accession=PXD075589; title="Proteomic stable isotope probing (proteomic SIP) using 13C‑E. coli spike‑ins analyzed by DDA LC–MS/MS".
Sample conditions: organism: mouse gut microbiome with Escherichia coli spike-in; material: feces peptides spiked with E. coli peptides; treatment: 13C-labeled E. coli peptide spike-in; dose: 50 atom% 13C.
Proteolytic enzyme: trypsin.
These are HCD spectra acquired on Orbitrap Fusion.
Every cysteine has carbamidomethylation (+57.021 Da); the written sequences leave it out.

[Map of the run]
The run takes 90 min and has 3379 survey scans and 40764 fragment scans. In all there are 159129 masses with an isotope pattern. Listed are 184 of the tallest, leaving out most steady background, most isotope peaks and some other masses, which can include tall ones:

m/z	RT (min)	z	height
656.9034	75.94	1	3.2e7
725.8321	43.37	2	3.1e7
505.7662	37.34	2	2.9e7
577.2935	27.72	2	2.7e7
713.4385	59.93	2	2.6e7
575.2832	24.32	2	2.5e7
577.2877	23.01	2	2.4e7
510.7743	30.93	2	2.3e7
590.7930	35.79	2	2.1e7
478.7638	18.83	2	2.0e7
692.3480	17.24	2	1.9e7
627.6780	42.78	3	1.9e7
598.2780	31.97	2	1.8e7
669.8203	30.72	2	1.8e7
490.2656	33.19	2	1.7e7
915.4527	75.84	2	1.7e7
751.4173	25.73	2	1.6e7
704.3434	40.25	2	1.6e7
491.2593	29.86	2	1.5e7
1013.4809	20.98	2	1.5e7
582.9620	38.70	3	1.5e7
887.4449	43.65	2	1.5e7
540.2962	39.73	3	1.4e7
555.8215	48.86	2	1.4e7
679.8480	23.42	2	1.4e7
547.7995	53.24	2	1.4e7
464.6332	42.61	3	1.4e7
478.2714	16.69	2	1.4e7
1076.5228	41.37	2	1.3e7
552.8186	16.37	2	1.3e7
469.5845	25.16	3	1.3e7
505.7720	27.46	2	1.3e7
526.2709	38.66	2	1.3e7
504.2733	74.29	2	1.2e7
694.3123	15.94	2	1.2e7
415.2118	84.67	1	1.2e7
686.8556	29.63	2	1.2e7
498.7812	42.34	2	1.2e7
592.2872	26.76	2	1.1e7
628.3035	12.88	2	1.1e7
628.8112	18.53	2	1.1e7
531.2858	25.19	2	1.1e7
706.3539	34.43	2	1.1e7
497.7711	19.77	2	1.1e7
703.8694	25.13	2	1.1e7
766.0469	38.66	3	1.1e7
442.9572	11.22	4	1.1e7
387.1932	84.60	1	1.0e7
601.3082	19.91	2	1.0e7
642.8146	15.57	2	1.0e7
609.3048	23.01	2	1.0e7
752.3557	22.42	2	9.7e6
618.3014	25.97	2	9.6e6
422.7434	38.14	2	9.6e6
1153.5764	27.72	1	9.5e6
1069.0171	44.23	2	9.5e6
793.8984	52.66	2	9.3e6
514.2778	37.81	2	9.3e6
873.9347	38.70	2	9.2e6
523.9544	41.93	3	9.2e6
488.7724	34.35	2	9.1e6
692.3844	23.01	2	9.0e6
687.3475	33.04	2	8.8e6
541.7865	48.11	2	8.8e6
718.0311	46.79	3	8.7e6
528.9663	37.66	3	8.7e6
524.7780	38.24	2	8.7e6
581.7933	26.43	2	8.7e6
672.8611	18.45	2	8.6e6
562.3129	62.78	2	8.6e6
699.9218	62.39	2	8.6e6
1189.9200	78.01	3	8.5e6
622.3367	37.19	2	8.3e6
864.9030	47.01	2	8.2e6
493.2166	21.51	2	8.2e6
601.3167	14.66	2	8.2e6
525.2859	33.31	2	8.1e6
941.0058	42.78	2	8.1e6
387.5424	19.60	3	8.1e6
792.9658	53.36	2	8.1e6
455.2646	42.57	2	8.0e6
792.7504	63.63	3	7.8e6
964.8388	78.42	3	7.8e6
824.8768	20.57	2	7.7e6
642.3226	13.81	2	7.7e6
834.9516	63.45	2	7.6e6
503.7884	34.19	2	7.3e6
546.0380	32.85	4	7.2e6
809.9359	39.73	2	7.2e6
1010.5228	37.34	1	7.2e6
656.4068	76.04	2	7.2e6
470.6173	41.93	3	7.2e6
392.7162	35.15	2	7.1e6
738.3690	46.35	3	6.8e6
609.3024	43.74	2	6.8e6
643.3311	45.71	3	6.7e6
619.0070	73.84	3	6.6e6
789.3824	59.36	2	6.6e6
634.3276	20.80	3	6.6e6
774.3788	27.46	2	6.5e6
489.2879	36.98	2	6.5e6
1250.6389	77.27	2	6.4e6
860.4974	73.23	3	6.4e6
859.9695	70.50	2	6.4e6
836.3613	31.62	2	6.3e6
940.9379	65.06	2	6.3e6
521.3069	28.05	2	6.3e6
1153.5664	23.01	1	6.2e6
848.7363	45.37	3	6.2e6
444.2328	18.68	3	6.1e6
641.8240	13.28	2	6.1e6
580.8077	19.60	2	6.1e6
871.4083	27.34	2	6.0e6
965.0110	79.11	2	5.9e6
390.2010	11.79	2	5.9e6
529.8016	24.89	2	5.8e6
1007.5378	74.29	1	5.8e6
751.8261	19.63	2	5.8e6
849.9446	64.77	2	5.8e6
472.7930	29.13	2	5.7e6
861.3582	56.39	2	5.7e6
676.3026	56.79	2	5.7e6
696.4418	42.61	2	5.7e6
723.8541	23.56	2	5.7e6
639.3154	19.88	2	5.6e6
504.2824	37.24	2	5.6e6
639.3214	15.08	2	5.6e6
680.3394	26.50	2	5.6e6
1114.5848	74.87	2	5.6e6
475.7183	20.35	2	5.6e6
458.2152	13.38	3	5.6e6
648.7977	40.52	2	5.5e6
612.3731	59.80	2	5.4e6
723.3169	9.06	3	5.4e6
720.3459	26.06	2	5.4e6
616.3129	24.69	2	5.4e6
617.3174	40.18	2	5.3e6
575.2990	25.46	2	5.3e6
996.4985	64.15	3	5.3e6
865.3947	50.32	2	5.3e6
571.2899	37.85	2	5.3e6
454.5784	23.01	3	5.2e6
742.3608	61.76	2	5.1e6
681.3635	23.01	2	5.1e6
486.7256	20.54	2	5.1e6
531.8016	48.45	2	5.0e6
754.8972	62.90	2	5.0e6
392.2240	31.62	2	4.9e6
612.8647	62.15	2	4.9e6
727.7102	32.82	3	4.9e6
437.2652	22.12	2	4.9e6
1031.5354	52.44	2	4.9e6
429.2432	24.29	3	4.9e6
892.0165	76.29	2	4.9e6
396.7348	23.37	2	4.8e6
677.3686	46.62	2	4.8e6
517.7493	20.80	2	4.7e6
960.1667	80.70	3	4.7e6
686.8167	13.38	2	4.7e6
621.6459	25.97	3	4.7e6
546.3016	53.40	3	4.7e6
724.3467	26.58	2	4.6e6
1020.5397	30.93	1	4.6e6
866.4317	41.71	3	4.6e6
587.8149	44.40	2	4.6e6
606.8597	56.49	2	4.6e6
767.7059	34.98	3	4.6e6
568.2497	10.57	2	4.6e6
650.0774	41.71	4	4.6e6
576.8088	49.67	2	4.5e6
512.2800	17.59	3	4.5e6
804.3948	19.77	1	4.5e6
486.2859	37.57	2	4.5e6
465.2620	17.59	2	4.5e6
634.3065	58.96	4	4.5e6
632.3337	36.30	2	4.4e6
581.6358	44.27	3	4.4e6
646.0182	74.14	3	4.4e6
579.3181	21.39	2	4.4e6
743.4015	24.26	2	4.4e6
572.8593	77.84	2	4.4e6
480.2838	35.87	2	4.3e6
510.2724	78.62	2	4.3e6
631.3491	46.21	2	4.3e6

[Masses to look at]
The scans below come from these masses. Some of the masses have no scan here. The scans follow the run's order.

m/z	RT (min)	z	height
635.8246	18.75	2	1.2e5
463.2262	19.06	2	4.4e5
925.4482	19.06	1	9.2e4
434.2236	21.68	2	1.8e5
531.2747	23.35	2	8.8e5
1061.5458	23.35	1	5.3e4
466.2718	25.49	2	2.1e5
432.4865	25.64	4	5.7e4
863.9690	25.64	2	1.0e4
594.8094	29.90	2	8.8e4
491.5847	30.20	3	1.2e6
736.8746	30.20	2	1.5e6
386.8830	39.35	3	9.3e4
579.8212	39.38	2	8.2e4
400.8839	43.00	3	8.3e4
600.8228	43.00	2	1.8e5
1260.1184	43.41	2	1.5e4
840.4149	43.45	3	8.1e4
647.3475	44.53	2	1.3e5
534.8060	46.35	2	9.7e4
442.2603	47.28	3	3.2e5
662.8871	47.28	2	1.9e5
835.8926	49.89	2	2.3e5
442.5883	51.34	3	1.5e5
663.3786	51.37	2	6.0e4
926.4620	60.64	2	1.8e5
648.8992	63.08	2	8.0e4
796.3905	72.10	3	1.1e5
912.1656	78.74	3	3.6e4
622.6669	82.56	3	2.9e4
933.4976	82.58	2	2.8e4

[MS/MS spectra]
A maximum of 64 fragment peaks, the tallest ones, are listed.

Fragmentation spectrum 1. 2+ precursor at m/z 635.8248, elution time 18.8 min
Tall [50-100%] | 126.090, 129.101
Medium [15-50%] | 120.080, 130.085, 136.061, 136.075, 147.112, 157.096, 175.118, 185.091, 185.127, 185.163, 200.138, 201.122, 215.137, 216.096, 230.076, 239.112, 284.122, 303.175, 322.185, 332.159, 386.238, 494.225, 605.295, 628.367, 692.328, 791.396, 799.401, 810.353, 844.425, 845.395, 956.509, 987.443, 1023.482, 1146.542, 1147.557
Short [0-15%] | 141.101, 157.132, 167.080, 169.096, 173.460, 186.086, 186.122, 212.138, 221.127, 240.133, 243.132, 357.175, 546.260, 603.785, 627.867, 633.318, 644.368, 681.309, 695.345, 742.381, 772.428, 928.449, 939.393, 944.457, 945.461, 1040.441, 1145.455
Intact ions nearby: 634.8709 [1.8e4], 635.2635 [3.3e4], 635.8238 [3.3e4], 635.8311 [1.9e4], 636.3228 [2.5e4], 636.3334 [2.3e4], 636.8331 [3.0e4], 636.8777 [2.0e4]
Fragment assignments: b(2) (185.127), y(9) (987.443), y(1) (175.118), y(9)++ (494.225), a(2) (157.132)
Top hit: IAVPNDATNEAR
How sure: outside chance, 30%
Alternatives: none close

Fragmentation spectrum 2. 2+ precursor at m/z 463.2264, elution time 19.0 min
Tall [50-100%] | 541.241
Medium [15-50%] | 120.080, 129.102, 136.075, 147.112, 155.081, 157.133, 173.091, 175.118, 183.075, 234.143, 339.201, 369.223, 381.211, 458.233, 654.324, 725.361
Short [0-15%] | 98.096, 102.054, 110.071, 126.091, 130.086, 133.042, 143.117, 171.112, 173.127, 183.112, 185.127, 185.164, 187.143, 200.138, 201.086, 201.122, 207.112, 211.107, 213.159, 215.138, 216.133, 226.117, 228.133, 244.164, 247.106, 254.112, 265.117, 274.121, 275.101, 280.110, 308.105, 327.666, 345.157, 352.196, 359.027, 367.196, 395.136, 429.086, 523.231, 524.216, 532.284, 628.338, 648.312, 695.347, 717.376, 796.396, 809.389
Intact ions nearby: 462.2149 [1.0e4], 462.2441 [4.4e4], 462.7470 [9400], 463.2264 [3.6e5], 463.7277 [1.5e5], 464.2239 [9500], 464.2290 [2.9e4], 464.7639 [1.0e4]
Fragment assignments: y(4) (541.241), y(2) (234.143), int. AI-CO (157.133), y(3) (381.211), a(2) (173.091), y(6) (725.361), y(5) (654.324), y(1)-H2O (129.102), y(1) (147.112), b(2)-H2O (183.075), imm. F (120.080), int. CF-CO (280.110), b(2) (201.086), y(1)-NH3 (130.086), a(1) (102.054), int. CFS (395.136), int. CF (308.105), int. AI (185.127), int. AIC (345.157), imm. C(cam) (133.042), int. IC (274.121), y(2)-H2O (216.133), b(4)-H2O (367.196), y(5)++ (327.666), y(4)-NH3 (524.216), y(4)-H2O (523.231), b(3)-H2O (254.112), y(7) (796.396)
Top hit: EAAICFSK
How sure: secure, 99%
Alternatives: none close
Likely also present: INYYPPR [z=2] - y(1) (175.118), b(2) (228.133), y(3) (369.223), y(4) (532.284), y(5) (695.347), y(6) (809.389)

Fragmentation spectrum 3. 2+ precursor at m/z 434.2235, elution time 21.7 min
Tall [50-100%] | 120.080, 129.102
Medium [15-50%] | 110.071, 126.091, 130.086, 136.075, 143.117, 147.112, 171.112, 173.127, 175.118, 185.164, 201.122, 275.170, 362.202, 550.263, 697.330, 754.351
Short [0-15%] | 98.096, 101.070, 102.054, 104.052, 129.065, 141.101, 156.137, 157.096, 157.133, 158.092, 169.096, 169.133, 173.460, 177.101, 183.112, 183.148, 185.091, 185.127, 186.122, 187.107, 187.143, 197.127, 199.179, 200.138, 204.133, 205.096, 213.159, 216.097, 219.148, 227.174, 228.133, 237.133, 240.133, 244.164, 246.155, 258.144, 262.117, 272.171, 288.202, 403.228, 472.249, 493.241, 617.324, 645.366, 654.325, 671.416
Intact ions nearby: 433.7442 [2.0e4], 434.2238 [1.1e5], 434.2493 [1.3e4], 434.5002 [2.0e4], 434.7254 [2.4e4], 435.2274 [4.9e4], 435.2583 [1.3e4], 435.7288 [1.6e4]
Fragment assignments: imm. F (120.080), y(1)-H2O (129.102), y(1) (147.112), y(7) (754.351), y(5) (550.263), y(1)-NH3 (130.086), a(2) (143.117), b(2) (171.112), y(3) (362.202), y(6) (697.330), y(2) (275.170), y(2)-NH3 (258.144), imm. Q (101.070), imm. M (104.052), y(4) (493.241), int. GFG (262.117)
Top hit: LGFGMSQK
How sure: secure, 99%
Alternatives: none close

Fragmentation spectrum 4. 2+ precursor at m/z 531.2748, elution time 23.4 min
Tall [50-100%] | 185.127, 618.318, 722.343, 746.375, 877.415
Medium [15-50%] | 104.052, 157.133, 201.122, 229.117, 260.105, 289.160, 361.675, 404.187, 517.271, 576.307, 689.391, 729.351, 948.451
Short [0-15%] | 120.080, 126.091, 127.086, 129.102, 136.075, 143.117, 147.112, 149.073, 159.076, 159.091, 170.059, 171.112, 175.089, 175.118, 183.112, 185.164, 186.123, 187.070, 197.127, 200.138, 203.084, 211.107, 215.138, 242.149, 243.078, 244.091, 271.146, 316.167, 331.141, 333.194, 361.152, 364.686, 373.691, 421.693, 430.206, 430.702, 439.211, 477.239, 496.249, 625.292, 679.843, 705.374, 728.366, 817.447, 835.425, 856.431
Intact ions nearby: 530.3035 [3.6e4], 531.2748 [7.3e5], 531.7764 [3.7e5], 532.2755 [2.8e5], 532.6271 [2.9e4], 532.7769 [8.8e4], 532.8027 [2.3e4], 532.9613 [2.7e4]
Fragment assignments: y(6) (618.318), y(8) (877.415), b(2) (185.127), y(7) (746.375), y(9) (948.451), a(2) (157.133), y(3) (289.160), y(5) (517.271), int. LD (229.117), imm. M (104.052), int. MQ (260.105), y(4) (404.187), int. LD-CO (201.122), y(7)-NH3 (729.351), y(7)-H2O++ (364.686), y(7)-H2O (728.366), y(8)-H2O++ (430.206), y(1) (175.118), y(8)++ (439.211), y(8)-NH3++ (430.702), int. AM-CO (175.089), b(3) (316.167), int. AM (203.084), int. AMQ (331.141), y(7)++ (373.691), int. TL-H2O (197.127), int. MQT (361.152), int. TL (215.138)
Top hit: IAMQTLDGGR
How sure: secure, 99%
Alternatives: none close

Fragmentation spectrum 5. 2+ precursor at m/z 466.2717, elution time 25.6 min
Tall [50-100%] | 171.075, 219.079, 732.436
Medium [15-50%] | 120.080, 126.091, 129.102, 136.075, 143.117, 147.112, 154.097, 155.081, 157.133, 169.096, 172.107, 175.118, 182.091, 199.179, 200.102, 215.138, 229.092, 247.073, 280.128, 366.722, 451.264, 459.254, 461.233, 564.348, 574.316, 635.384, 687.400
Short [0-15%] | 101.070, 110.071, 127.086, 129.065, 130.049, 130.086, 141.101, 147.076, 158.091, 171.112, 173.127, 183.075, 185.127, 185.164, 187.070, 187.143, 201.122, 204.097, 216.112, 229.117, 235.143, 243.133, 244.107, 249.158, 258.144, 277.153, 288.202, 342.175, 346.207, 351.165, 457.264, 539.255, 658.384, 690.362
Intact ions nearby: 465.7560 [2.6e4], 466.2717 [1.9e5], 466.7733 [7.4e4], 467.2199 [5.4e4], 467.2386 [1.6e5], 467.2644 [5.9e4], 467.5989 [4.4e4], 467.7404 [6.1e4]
Fragment assignments: y(6) (732.436), imm. Y (136.075), y(5) (635.384), y(1) (175.118), y(3) (451.264), b(2)-H2O (182.091), a(2) (172.107), y(6)++ (366.722), y(4) (564.348), b(2) (200.102), b(3)-NH3 (280.128), a(1) (101.070), y(1)-NH3 (158.091), b(2)-NH3 (183.075), y(2) (288.202), b(4)-NH3 (351.165), prec-H2O++ (457.264)
Top hit: QAPAIYLR
How sure: secure, 99%
Alternatives: none close

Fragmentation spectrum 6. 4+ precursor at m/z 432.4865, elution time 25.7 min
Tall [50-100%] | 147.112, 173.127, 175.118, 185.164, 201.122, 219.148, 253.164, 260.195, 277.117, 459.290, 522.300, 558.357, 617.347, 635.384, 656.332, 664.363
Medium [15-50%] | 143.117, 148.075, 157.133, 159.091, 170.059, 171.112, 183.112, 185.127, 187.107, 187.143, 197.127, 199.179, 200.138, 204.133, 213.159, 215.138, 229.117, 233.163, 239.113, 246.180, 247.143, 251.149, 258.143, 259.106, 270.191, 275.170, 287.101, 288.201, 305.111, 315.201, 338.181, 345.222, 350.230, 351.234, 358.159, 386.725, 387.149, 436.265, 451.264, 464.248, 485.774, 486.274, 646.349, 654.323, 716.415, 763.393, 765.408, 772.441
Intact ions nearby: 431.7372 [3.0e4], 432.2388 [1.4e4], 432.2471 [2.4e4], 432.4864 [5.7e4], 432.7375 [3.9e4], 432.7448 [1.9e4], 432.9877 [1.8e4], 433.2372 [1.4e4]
Fragment assignments: b(2)-NH3 (253.164), y(4) (522.300), y(1) (175.118), y(5) (635.384), b(6) (656.332), b(2) (270.191), y(6)++ (386.725), y(6) (772.441), y(3) (451.264), y(2) (338.181), int. PSSD (387.149), y(8)++ isotope (486.274), y(8)++ (485.774), b(4)-H2O (436.265)
Top hit: LRPSSDTPTHLALYR
How sure: secure, 99%
Alternatives: none close

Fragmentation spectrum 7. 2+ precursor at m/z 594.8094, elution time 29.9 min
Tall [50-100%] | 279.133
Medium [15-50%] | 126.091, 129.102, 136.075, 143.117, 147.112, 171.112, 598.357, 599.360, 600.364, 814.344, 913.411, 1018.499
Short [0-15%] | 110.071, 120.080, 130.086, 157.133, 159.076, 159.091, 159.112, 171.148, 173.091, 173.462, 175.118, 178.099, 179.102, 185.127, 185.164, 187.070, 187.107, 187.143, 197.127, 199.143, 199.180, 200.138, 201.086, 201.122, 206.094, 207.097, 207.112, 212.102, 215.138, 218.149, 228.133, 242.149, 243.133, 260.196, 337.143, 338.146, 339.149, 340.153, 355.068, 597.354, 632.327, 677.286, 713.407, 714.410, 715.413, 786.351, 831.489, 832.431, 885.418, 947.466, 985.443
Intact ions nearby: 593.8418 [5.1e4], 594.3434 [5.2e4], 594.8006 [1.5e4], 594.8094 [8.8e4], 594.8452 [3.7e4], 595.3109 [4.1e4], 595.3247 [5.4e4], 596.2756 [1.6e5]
Fragment assignments: a(2) (143.117), b(2) (171.112), y(10) (1018.499), y(1)-H2O (129.102), y(1) (147.112), y(9) (947.466), y(6) (632.327), y(1)-NH3 (130.086), y(2)-H2O (200.138), y(2)-NH3 (201.122), y(2) (218.149), y(8) (832.431), b(3) (242.149)
Top hit: AVADTVEDLGAK
How sure: secure, 99%
Alternatives: none close

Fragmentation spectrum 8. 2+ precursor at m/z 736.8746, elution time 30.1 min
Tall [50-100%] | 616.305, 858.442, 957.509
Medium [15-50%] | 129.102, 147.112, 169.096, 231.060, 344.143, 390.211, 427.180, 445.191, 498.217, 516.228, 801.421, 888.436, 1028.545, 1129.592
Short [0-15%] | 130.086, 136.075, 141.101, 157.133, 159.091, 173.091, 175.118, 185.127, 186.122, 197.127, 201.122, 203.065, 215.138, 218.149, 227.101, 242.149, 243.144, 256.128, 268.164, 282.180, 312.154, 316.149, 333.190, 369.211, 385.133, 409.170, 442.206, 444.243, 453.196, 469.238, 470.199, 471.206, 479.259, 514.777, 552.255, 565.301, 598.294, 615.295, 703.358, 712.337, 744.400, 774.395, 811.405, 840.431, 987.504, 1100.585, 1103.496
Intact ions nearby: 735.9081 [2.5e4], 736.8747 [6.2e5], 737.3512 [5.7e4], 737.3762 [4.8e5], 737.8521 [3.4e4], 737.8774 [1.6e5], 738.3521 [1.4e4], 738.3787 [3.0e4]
Fragment assignments: y(8) (858.442), y(5) (616.305), y(9) (957.509), b(4)-H2O (427.180), b(5)-H2O (498.217), y(10) (1028.545), b(3) (344.143), b(4) (445.191), b(2) (231.060), y(11) (1129.592), y(1) (147.112), b(5) (516.228), y(3) (390.211), y(1)-H2O (129.102), y(7) (801.421), a(3) (316.149), int. LT (215.138), y(1)-NH3 (130.086), int. TA (173.091), y(5)-H2O (598.294), y(11)++ (565.301), int. LT-H2O (197.127), y(9)++ (479.259), y(10)++ (514.777), int. GK (186.122), a(2) (203.065), b(6) (615.295), y(6) (744.400), y(2) (333.190), int. PE (227.101), int. GGK (243.144), imm. W (159.091), int. PEGW (470.199), y(8)-H2O (840.431)
Top hit: DDLTAVGGKPEGWK
How sure: secure, 99%
Alternatives: none close

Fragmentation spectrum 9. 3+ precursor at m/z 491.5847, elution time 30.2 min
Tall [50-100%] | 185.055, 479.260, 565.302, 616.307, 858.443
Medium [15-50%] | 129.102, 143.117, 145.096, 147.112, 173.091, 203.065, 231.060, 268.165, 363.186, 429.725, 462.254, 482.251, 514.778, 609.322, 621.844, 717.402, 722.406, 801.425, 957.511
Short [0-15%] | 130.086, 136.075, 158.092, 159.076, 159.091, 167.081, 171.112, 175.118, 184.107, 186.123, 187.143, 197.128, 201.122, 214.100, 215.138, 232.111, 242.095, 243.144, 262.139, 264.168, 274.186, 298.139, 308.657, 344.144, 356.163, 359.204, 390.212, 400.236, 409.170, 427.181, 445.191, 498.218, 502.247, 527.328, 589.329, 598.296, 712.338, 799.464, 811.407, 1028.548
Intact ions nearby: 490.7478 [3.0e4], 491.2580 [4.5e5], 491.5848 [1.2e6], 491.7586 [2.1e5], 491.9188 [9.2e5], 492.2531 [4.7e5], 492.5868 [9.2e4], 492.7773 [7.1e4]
Same neutral mass as scan 8, at another charge and at about the same time. The peaks in common include scan 8's y(5), y(7), y(8), y(9), y(9)++, y(10), y(10)++ and y(11)++.
Fragment assignments: y(8) (858.443), y(5) (616.307), y(9)++ (479.260), y(11)++ (565.302), y(10)++ (514.778), b(2) (231.060), y(8)++ (429.725), y(1)-H2O (129.102), a(2) (203.065), y(9) (957.511), int. TA (173.091), y(1) (147.112), int. AV-CO (143.117), y(12)++ (621.844), int. TA-CO (145.096), y(7) (801.425), int. LT-CO (187.143), y(3) (390.212), y(10) (1028.548), int. LT-H2O (197.128), y(1)-NH3 (130.086), int. LT (215.138), b(4)-H2O (427.181), b(3) (344.144), int. GK (186.123), int. AV (171.112), int. GGK (243.144), y(5)++ (308.657), b(4) (445.191), b(5)-H2O (498.218), imm. W (159.091), y(5)-H2O (598.296)
Top hit: DDLTAVGGKPEGWK
How sure: secure, 99%
Alternatives: none close
Likely also present: QMIFVTDK [z=2] - y(2) (262.139), y(3) (363.186), y(4) (462.254), y(5) (609.322), y(6) (722.406)

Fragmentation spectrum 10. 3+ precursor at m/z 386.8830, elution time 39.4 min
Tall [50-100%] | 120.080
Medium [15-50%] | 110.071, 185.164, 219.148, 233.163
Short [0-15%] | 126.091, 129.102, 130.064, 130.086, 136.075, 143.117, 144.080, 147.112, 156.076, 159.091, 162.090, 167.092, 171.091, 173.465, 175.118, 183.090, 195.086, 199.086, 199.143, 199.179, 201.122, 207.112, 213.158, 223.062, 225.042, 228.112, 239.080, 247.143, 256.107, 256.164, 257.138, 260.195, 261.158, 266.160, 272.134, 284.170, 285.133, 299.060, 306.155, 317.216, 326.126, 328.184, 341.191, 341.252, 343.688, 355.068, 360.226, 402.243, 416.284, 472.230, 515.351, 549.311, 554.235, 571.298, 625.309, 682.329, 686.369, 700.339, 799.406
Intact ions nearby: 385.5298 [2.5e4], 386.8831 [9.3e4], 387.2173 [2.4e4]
Fragment assignments: imm. F (120.080), imm. H (110.071), int. FI-CO (233.163), a(2) (219.148), int. IV-CO (185.164), y(1) (147.112), b(2) (247.143), y(7) (799.406), y(3) (341.191), y(4) (472.230), y(1)-H2O (129.102), int. FI (261.158), y(6) (700.339), y(2) (284.170), int. GH (195.086), y(1)-NH3 (130.086), int. IV (213.158), y(5) (571.298), int. MGH (326.126), b(3) (360.226), y(2)-H2O (266.160), int. GH-CO (167.092), y(6)-H2O (682.329), int. VEV (328.184)
Top hit: VFIVEVMGHK
How sure: secure, 99%
Alternatives: none close

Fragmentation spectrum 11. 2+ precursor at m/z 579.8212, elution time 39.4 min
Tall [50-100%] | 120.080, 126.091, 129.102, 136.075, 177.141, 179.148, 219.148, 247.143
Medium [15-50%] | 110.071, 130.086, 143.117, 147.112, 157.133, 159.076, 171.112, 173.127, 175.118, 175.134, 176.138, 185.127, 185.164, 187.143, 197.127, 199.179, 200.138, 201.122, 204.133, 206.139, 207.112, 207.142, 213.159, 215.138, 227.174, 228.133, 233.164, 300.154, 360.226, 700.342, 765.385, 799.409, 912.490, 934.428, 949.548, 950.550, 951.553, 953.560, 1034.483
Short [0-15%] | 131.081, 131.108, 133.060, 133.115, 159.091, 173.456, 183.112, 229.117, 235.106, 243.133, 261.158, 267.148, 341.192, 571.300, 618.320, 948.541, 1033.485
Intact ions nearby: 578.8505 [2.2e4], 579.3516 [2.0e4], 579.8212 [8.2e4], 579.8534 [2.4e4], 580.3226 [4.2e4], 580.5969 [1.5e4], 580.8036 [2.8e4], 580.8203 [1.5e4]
The same neutral mass as scan 10, in a different charge state and at about the same time. Recurring here: that scan's b(2), b(3), y(1), y(3), y(5), y(6) and y(7).
Fragment assignments: imm. F (120.080), a(2) (219.148), b(2) (247.143), y(1)-H2O (129.102), y(7) (799.409), y(1) (147.112), y(8) (912.490), y(6) (700.342), imm. H (110.071), y(1)-NH3 (130.086), b(3) (360.226), y(5) (571.300), y(3) (341.192)
Top hit: VFIVEVMGHK
How sure: secure, 99%
Alternatives: none close

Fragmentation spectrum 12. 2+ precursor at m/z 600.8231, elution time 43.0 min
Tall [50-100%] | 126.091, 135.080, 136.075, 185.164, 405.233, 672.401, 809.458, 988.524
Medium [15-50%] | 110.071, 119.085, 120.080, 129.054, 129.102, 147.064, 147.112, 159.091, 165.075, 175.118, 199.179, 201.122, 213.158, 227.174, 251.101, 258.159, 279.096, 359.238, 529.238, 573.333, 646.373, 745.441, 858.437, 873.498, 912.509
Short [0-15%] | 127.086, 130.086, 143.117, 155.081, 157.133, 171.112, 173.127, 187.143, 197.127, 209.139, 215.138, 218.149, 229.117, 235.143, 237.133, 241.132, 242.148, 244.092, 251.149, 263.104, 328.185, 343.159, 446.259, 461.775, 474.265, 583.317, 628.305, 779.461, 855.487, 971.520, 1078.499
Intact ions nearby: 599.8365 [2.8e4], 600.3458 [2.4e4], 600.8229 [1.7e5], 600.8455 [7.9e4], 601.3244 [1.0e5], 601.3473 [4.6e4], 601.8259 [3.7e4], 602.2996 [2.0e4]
Fragment assignments: y(6) (672.401), imm. Y (136.075), y(7) (809.458), y(7)++ (405.233), y(5) (573.333), imm. H (110.071), a(2) (251.101), b(2) (279.096), y(3) (359.238), y(1) (175.118), b(4) (529.238), y(8)++ (461.775), y(4) (474.265), b(5) (628.305)
Top hit: DYIHVVDLAR
How sure: secure, 99%
Alternatives: none close
Likely also present: VLDGAVTVLDAK [z=2] - y(1) (147.112), b(2) (213.158), y(2) (218.149), b(3) (328.185), y(4) (446.259), y(6) (646.373), y(7) (745.441), y(9) (873.498), y(10) (988.524)

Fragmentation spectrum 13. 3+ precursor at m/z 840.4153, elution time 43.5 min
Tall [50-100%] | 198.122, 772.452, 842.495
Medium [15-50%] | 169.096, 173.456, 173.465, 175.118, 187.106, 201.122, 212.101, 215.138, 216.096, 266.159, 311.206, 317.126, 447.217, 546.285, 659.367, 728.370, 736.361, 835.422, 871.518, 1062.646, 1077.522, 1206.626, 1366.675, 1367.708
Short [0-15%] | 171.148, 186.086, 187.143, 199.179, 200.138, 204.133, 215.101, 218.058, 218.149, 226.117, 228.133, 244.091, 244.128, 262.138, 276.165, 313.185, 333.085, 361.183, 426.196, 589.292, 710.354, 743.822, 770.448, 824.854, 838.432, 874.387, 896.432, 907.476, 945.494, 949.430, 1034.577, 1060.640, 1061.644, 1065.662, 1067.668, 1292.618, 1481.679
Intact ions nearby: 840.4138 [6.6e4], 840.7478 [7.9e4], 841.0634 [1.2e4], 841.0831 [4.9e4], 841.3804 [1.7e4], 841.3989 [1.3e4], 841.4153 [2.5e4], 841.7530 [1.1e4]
Fragment assignments: y(7) (772.452), y(5) (546.285), y(6) (659.367), y(8) (871.518), y(4) (447.217), b(2) (266.159), b(6) (728.370), y(11) (1206.626), y(12) (1366.675), y(13) (1481.679), b(14)++ (824.854), int. PNVD (426.196), y(9) (1034.577), y(16)++ (896.432), b(15)++ (874.387), y(2)-H2O (244.128), y(2) (262.138), b(6)-H2O (710.354), int. DCG (333.085)
Top hit: HKPTYTPNVDCGDYVIIVNADK
How sure: secure, 99%
Alternatives: none close

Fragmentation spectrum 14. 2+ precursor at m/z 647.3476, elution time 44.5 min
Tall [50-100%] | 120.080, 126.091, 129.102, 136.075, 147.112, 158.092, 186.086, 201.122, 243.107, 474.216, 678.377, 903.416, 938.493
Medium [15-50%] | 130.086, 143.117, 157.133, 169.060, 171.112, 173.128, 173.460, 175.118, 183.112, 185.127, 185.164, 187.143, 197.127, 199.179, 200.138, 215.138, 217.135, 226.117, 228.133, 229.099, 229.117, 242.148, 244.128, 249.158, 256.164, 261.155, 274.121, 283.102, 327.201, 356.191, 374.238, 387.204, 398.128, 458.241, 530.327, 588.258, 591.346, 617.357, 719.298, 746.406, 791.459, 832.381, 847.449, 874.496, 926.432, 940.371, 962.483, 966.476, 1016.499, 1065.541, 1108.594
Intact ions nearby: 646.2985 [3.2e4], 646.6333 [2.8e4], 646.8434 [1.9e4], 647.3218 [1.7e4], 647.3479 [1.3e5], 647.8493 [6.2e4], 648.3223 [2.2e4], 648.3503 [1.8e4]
Fragment assignments: b(2) (186.086), b(3) (243.107), y(6) (678.377), y(8) (938.493), imm. F (120.080), y(1) (147.112), y(1)-H2O (129.102), a(2) (158.092), y(7) (791.459), y(5) (591.346), y(8)-CH4SO (874.496), int. AGI (242.148), y(10) (1108.594), y(1)-NH3 (130.086), b(2)-NH3 (169.060), b(4) (356.191)
Top hit: NAGIM(+15.99)LSPTFVK
How sure: secure, 99%
Alternatives: none close

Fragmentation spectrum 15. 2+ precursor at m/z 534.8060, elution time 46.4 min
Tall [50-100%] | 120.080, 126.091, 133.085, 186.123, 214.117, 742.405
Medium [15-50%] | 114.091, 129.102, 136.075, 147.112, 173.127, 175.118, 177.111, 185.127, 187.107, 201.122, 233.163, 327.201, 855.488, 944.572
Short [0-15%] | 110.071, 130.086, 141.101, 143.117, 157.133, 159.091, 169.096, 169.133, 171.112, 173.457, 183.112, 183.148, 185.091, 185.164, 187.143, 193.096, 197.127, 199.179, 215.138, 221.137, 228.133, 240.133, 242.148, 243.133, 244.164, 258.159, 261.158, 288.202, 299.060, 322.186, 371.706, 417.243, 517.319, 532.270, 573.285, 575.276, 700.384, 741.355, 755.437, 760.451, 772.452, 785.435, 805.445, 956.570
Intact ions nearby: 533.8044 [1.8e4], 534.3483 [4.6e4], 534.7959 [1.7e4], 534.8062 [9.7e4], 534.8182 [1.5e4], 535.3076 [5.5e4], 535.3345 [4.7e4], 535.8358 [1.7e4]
Fragment assignments: y(6) (742.405), a(2) (186.123), b(2) (214.117), y(7) (855.488), b(3) (327.201), y(1) (175.118), y(2) (288.202), y(6)++ (371.706), y(3) (417.243), y(4) (532.270)
Top hit: NVLPIDELR
How sure: secure, 99%
Alternatives: none close

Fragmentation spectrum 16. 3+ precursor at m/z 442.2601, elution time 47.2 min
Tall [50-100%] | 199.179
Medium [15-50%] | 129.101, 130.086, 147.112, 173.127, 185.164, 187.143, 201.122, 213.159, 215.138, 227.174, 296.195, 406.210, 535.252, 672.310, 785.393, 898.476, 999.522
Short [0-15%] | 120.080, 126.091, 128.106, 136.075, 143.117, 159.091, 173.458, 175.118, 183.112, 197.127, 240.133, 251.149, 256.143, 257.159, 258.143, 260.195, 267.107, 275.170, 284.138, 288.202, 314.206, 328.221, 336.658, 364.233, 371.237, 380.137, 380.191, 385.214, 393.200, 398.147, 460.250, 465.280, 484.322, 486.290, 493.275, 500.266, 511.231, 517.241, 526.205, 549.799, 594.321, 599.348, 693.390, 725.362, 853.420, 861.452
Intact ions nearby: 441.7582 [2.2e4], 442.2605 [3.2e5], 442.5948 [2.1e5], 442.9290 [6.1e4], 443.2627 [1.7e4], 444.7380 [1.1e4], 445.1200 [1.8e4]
Fragment assignments: a(2) (199.179), int. LV-CO (185.164), y(5) (672.310), b(2) (227.174), y(6) (785.393), int. LVT-H2O (296.195), int. TL-CO (187.143), y(1)-H2O (129.101), y(1) (147.112), int. VT-CO (173.127), int. VT (201.122), y(4) (535.252), y(8) (999.522), int. TL (215.138), int. LV (213.159), y(3) (406.210), y(7) (898.476), y(1)-NH3 (130.086), int. LVT (314.206), int. HE (267.107), int. VT-H2O (183.112), y(2)-NH3 (258.143), int. LHE (380.191), y(8)++ (500.266), int. LH (251.149), y(2) (275.170), int. HEMQ (526.205), int. TLLH (465.280), y(6)++ (393.200), y(5)++ (336.658), int. LLHE (493.275), y(4)-H2O (517.241), int. HEM-H2O (380.137), int. HEM (398.147), y(2)-H2O (257.159), y(9)++ (549.799), int. LHEM (511.231), int. LLH (364.233), int. TLL (328.221), int. TL-H2O (197.127)
Top hit: ILVTLLHEMQK
How sure: secure, 99%
Alternatives: none close

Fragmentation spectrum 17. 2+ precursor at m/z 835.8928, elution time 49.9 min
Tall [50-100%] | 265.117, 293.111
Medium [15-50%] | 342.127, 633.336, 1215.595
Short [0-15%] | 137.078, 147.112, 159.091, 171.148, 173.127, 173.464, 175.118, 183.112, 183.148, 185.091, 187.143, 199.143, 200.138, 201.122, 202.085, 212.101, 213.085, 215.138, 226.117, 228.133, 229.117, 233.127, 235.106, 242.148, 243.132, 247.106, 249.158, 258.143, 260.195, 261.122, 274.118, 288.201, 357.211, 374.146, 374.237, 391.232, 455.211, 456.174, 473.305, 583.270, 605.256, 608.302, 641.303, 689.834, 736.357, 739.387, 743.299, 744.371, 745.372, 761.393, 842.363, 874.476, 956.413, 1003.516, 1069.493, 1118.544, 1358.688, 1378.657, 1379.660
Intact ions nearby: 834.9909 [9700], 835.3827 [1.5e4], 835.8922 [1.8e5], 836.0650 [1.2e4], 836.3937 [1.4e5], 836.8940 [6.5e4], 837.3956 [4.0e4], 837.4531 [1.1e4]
Fragment assignments: b(2) (293.111), a(2) (265.117), y(10) (1215.595), y(5) (633.336), int. PDE (342.127), y(9) (1118.544), y(1) (147.112), y(10)++ (608.302), y(6) (761.393), y(3) (374.237), int. PD (213.085), y(7) (874.476), y(8) (1003.516), int. PDEL (455.211), y(11)++ (689.834), y(2) (260.195), int. PDELQ (583.270), y(4) (473.305), int. EL-CO (215.138), int. NL (228.133), int. PD-CO (185.091), y(11) isotope (1379.660), b(3) (456.174), y(11) (1378.657), int. NL-CO (200.138), int. YP-CO (233.127), y(3)-NH3 (357.211), int. EL (243.132), int. YP (261.122), int. PDELQC (743.299), int. LQ (242.148), int. CVN (374.146), y(6)-NH3 (744.371)
Top hit: YEYPDELQCVNLK
How sure: secure, 99%
Alternatives: none close

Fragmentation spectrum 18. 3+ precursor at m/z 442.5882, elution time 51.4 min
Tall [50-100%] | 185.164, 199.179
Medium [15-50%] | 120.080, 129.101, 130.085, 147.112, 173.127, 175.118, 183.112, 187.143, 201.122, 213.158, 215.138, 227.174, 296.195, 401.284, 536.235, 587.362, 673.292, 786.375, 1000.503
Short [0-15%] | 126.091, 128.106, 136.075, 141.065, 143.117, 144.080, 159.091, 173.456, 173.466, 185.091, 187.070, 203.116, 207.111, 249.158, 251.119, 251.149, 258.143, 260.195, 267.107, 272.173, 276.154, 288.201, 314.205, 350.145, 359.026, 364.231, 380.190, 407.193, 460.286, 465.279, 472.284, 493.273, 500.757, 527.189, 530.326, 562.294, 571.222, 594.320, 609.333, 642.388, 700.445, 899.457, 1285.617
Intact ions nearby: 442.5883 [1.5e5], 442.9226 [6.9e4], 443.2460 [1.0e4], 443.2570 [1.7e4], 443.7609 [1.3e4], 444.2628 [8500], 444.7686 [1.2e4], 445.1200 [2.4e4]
Against scan 16, this peptide measures about 0.98 Da heavier. Recurring here: scan 16's b(2) and y(1). Moved by the same mass: scan 16's y(2) to 276.154, y(3) to 407.193, y(4) to 536.235, y(5) to 673.292, y(6) to 786.375.
Fragment assignments: a(2) (199.179), y(5) (673.292), b(2) (227.174), y(6) (786.375), y(1) (147.112), y(1)-H2O (129.101), int. LVT-H2O (296.195), y(8) (1000.503), y(1)-NH3 (130.085), y(4) (536.235), y(7) (899.457), int. LVT (314.205), y(3) (407.193), int. LHE (380.190), y(2) (276.154), int. HEMQ(+0.98) (527.189), y(2)-H2O (258.143), y(8)++ (500.757), int. TLLH (465.279), int. LLHE (493.273), b(8)++ (460.286), int. LLH (364.231)
Top hit: ILVTLLHEMQ(+0.98)K
How sure: secure, 99%
Alternatives: none close

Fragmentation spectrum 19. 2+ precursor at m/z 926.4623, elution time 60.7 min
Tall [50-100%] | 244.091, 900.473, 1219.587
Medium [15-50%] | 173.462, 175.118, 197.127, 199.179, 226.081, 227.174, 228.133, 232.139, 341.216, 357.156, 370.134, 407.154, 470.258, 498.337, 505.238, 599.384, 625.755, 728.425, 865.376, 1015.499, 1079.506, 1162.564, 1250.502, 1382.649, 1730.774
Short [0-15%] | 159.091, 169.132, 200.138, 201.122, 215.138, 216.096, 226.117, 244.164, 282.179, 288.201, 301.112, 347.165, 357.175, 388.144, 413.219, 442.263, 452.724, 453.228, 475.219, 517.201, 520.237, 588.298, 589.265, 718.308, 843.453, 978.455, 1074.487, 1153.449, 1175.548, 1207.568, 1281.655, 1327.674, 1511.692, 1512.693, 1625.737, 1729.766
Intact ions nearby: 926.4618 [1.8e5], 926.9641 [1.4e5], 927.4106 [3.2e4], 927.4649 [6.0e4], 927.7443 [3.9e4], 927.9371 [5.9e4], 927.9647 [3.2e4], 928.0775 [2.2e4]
Fragment assignments: y(11) (1219.587), y(8) (900.473), int. NE (244.091), y(9) (1015.499), a(2) (199.179), y(12) (1382.649), y(4) (498.337), b(3) (341.216), y(1) (175.118), b(2) (227.174), y(10) (1162.564), int. LN (228.133), int. NEY (407.154), y(6) (728.425), b(4) (470.258), y(5) (599.384), int. NE-H2O (226.081), int. LNE (357.175), int. NE-CO (216.096), y(2) (288.201), y(14) (1625.737), a(4) (442.263), y(13) isotope (1512.693), y(13) (1511.692), y(7) (843.453), int. LNEY (520.237), int. LN-CO (200.138), b(4)-NH3 (453.228)
Top hit: LLNEYGFDGDETPIIR
How sure: secure, 99%
Alternatives: none close

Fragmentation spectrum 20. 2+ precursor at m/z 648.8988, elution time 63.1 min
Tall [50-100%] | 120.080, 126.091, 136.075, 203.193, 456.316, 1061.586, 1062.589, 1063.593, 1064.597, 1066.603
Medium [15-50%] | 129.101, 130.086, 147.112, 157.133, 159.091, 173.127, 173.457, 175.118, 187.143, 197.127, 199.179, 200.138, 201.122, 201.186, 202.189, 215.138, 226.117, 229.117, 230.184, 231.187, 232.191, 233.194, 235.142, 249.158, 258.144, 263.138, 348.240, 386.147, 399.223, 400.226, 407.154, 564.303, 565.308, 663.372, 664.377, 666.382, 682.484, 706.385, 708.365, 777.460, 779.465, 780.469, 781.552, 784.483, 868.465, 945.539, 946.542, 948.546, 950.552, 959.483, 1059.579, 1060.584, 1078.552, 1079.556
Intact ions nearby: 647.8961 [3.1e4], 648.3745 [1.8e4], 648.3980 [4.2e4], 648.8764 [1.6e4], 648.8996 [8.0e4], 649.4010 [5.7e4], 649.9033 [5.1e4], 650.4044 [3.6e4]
Fragment assignments: no ion series assigned
Top hit: unassigned

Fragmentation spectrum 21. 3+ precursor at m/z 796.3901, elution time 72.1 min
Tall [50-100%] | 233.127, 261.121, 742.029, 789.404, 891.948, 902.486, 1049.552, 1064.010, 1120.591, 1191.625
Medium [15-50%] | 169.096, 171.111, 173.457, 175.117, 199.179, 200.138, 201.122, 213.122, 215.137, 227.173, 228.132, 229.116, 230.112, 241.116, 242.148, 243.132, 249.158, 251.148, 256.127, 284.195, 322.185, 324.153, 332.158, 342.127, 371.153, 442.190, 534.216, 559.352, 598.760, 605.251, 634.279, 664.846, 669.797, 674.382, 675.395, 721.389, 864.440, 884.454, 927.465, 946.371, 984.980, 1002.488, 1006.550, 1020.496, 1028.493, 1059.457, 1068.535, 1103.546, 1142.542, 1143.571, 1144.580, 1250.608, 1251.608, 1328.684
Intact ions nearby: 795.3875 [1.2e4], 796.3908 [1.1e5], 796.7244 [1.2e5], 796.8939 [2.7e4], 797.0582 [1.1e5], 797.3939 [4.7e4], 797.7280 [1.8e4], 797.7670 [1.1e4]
Fragment assignments: y(10) (1120.591), y(11) (1191.625), y(9) (1049.552), b(2) (261.121), a(2) (233.127), y(8) (902.486), y(20)++ (1064.010), y(16)++ (891.948), y(21)+++ (742.029), y(7) (789.404), b(11)++ (598.760), b(9) (946.371), y(5) (559.352), y(1) (175.117), y(17)++ (927.465), y(12) (1328.684), y(19)++ (1028.493), b(12)++ (634.279), b(3) (332.158), y(6) (674.382), y(13)++ (721.389), int. PA (169.096), int. LS (201.122), b(13)++ (669.797), b(10) (1059.457), int. IHA (322.185), y(18)++ (984.980), b(5) (534.216), int. PASD (371.153), int. PASDA (442.190), int. IH (251.148), y(12)++ (664.846), b(6) (605.251), int. PED (342.127), int. DI (229.116), int. PAS (256.127)
Top hit: YPASDAPEDIHAAFLDDALSIR
How sure: favoured, 75%
Alternatives: PYASDAPEDIHAAFLDDALSIR - outside chance, 20%

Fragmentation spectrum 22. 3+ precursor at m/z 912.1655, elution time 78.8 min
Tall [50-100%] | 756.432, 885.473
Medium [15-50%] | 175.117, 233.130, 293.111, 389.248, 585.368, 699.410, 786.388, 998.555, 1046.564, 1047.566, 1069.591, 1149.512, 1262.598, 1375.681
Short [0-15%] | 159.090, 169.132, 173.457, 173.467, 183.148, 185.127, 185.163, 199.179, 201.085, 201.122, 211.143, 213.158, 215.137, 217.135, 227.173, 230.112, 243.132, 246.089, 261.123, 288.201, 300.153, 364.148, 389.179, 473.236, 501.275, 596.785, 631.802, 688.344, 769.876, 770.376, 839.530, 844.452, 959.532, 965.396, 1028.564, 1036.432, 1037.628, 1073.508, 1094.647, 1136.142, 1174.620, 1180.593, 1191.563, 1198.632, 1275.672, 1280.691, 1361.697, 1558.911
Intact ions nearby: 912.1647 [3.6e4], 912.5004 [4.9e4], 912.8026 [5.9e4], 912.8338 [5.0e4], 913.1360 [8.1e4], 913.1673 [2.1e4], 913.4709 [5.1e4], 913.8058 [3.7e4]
Fragment assignments: b(10) (1047.566), y(10) (1046.564), y(12) (1275.672), b(2) (213.158), y(9) (959.532), a(2) (185.163), y(11) (1174.620), y(16)++ (844.452)
Top hit: IVTEGVTSLFPTTITQSEEVLTAAVK
How sure: uncertain, 60%
Alternatives: none close

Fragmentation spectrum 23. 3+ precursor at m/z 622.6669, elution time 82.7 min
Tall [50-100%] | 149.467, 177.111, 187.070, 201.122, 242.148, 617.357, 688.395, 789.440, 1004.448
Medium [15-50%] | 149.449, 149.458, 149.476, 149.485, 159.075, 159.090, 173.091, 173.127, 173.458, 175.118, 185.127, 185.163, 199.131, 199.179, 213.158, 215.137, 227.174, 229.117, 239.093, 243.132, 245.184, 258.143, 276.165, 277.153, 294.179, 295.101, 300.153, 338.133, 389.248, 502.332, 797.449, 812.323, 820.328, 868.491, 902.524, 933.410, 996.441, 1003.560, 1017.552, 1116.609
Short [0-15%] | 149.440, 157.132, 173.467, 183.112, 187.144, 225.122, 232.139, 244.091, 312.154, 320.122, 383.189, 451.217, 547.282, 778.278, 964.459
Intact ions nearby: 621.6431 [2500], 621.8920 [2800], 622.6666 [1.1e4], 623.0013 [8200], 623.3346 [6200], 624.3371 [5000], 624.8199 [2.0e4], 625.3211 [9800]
Fragment assignments: y(7) (789.440), y(6) (688.395), y(5) (617.357), b(2) (187.070), y(4) (502.332), y(9) (1017.552), y(1) (175.118), a(2) (159.075), y(3) (389.248), b(3) (300.153), y(2) (276.165), y(8) (902.524), y(10) (1116.609), int. SSY (338.133), int. LSSY (451.217), b(9) (964.459), int. SSY-H2O (320.122)
Top hit: GELSSYLVDITADILTR
How sure: secure, 99%
Alternatives: none close

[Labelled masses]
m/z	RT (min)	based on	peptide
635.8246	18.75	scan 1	IAVPNDATNEAR (only a guess)
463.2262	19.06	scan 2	EAAICFSK
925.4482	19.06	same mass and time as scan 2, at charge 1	EAAICFSK
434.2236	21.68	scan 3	LGFGMSQK
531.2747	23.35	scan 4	IAMQTLDGGR
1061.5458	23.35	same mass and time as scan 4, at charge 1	IAMQTLDGGR
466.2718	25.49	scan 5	QAPAIYLR
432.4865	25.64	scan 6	LRPSSDTPTHLALYR
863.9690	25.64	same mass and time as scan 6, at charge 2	LRPSSDTPTHLALYR
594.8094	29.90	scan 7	AVADTVEDLGAK
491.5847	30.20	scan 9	DDLTAVGGKPEGWK
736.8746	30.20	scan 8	DDLTAVGGKPEGWK
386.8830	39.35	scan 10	VFIVEVMGHK
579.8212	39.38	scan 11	VFIVEVMGHK
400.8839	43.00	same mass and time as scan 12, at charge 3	DYIHVVDLAR
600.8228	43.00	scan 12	DYIHVVDLAR
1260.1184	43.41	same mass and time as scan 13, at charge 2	HKPTYTPNVDCGDYVIIVNADK
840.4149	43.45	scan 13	HKPTYTPNVDCGDYVIIVNADK
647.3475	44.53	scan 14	NAGIM(+15.99)LSPTFVK
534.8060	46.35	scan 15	NVLPIDELR
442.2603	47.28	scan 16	ILVTLLHEMQK
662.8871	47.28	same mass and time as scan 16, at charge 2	ILVTLLHEMQK
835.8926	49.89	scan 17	YEYPDELQCVNLK
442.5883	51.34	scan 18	ILVTLLHEMQ(+0.98)K
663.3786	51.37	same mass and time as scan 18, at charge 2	ILVTLLHEMQ(+0.98)K
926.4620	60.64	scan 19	LLNEYGFDGDETPIIR
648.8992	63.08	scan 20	no label
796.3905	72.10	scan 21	YPASDAPEDIHAAFLDDALSIR (uncertain)
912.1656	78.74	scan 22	IVTEGVTSLFPTTITQSEEVLTAAVK (uncertain)
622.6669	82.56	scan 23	GELSSYLVDITADILTR
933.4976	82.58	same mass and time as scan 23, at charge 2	GELSSYLVDITADILTR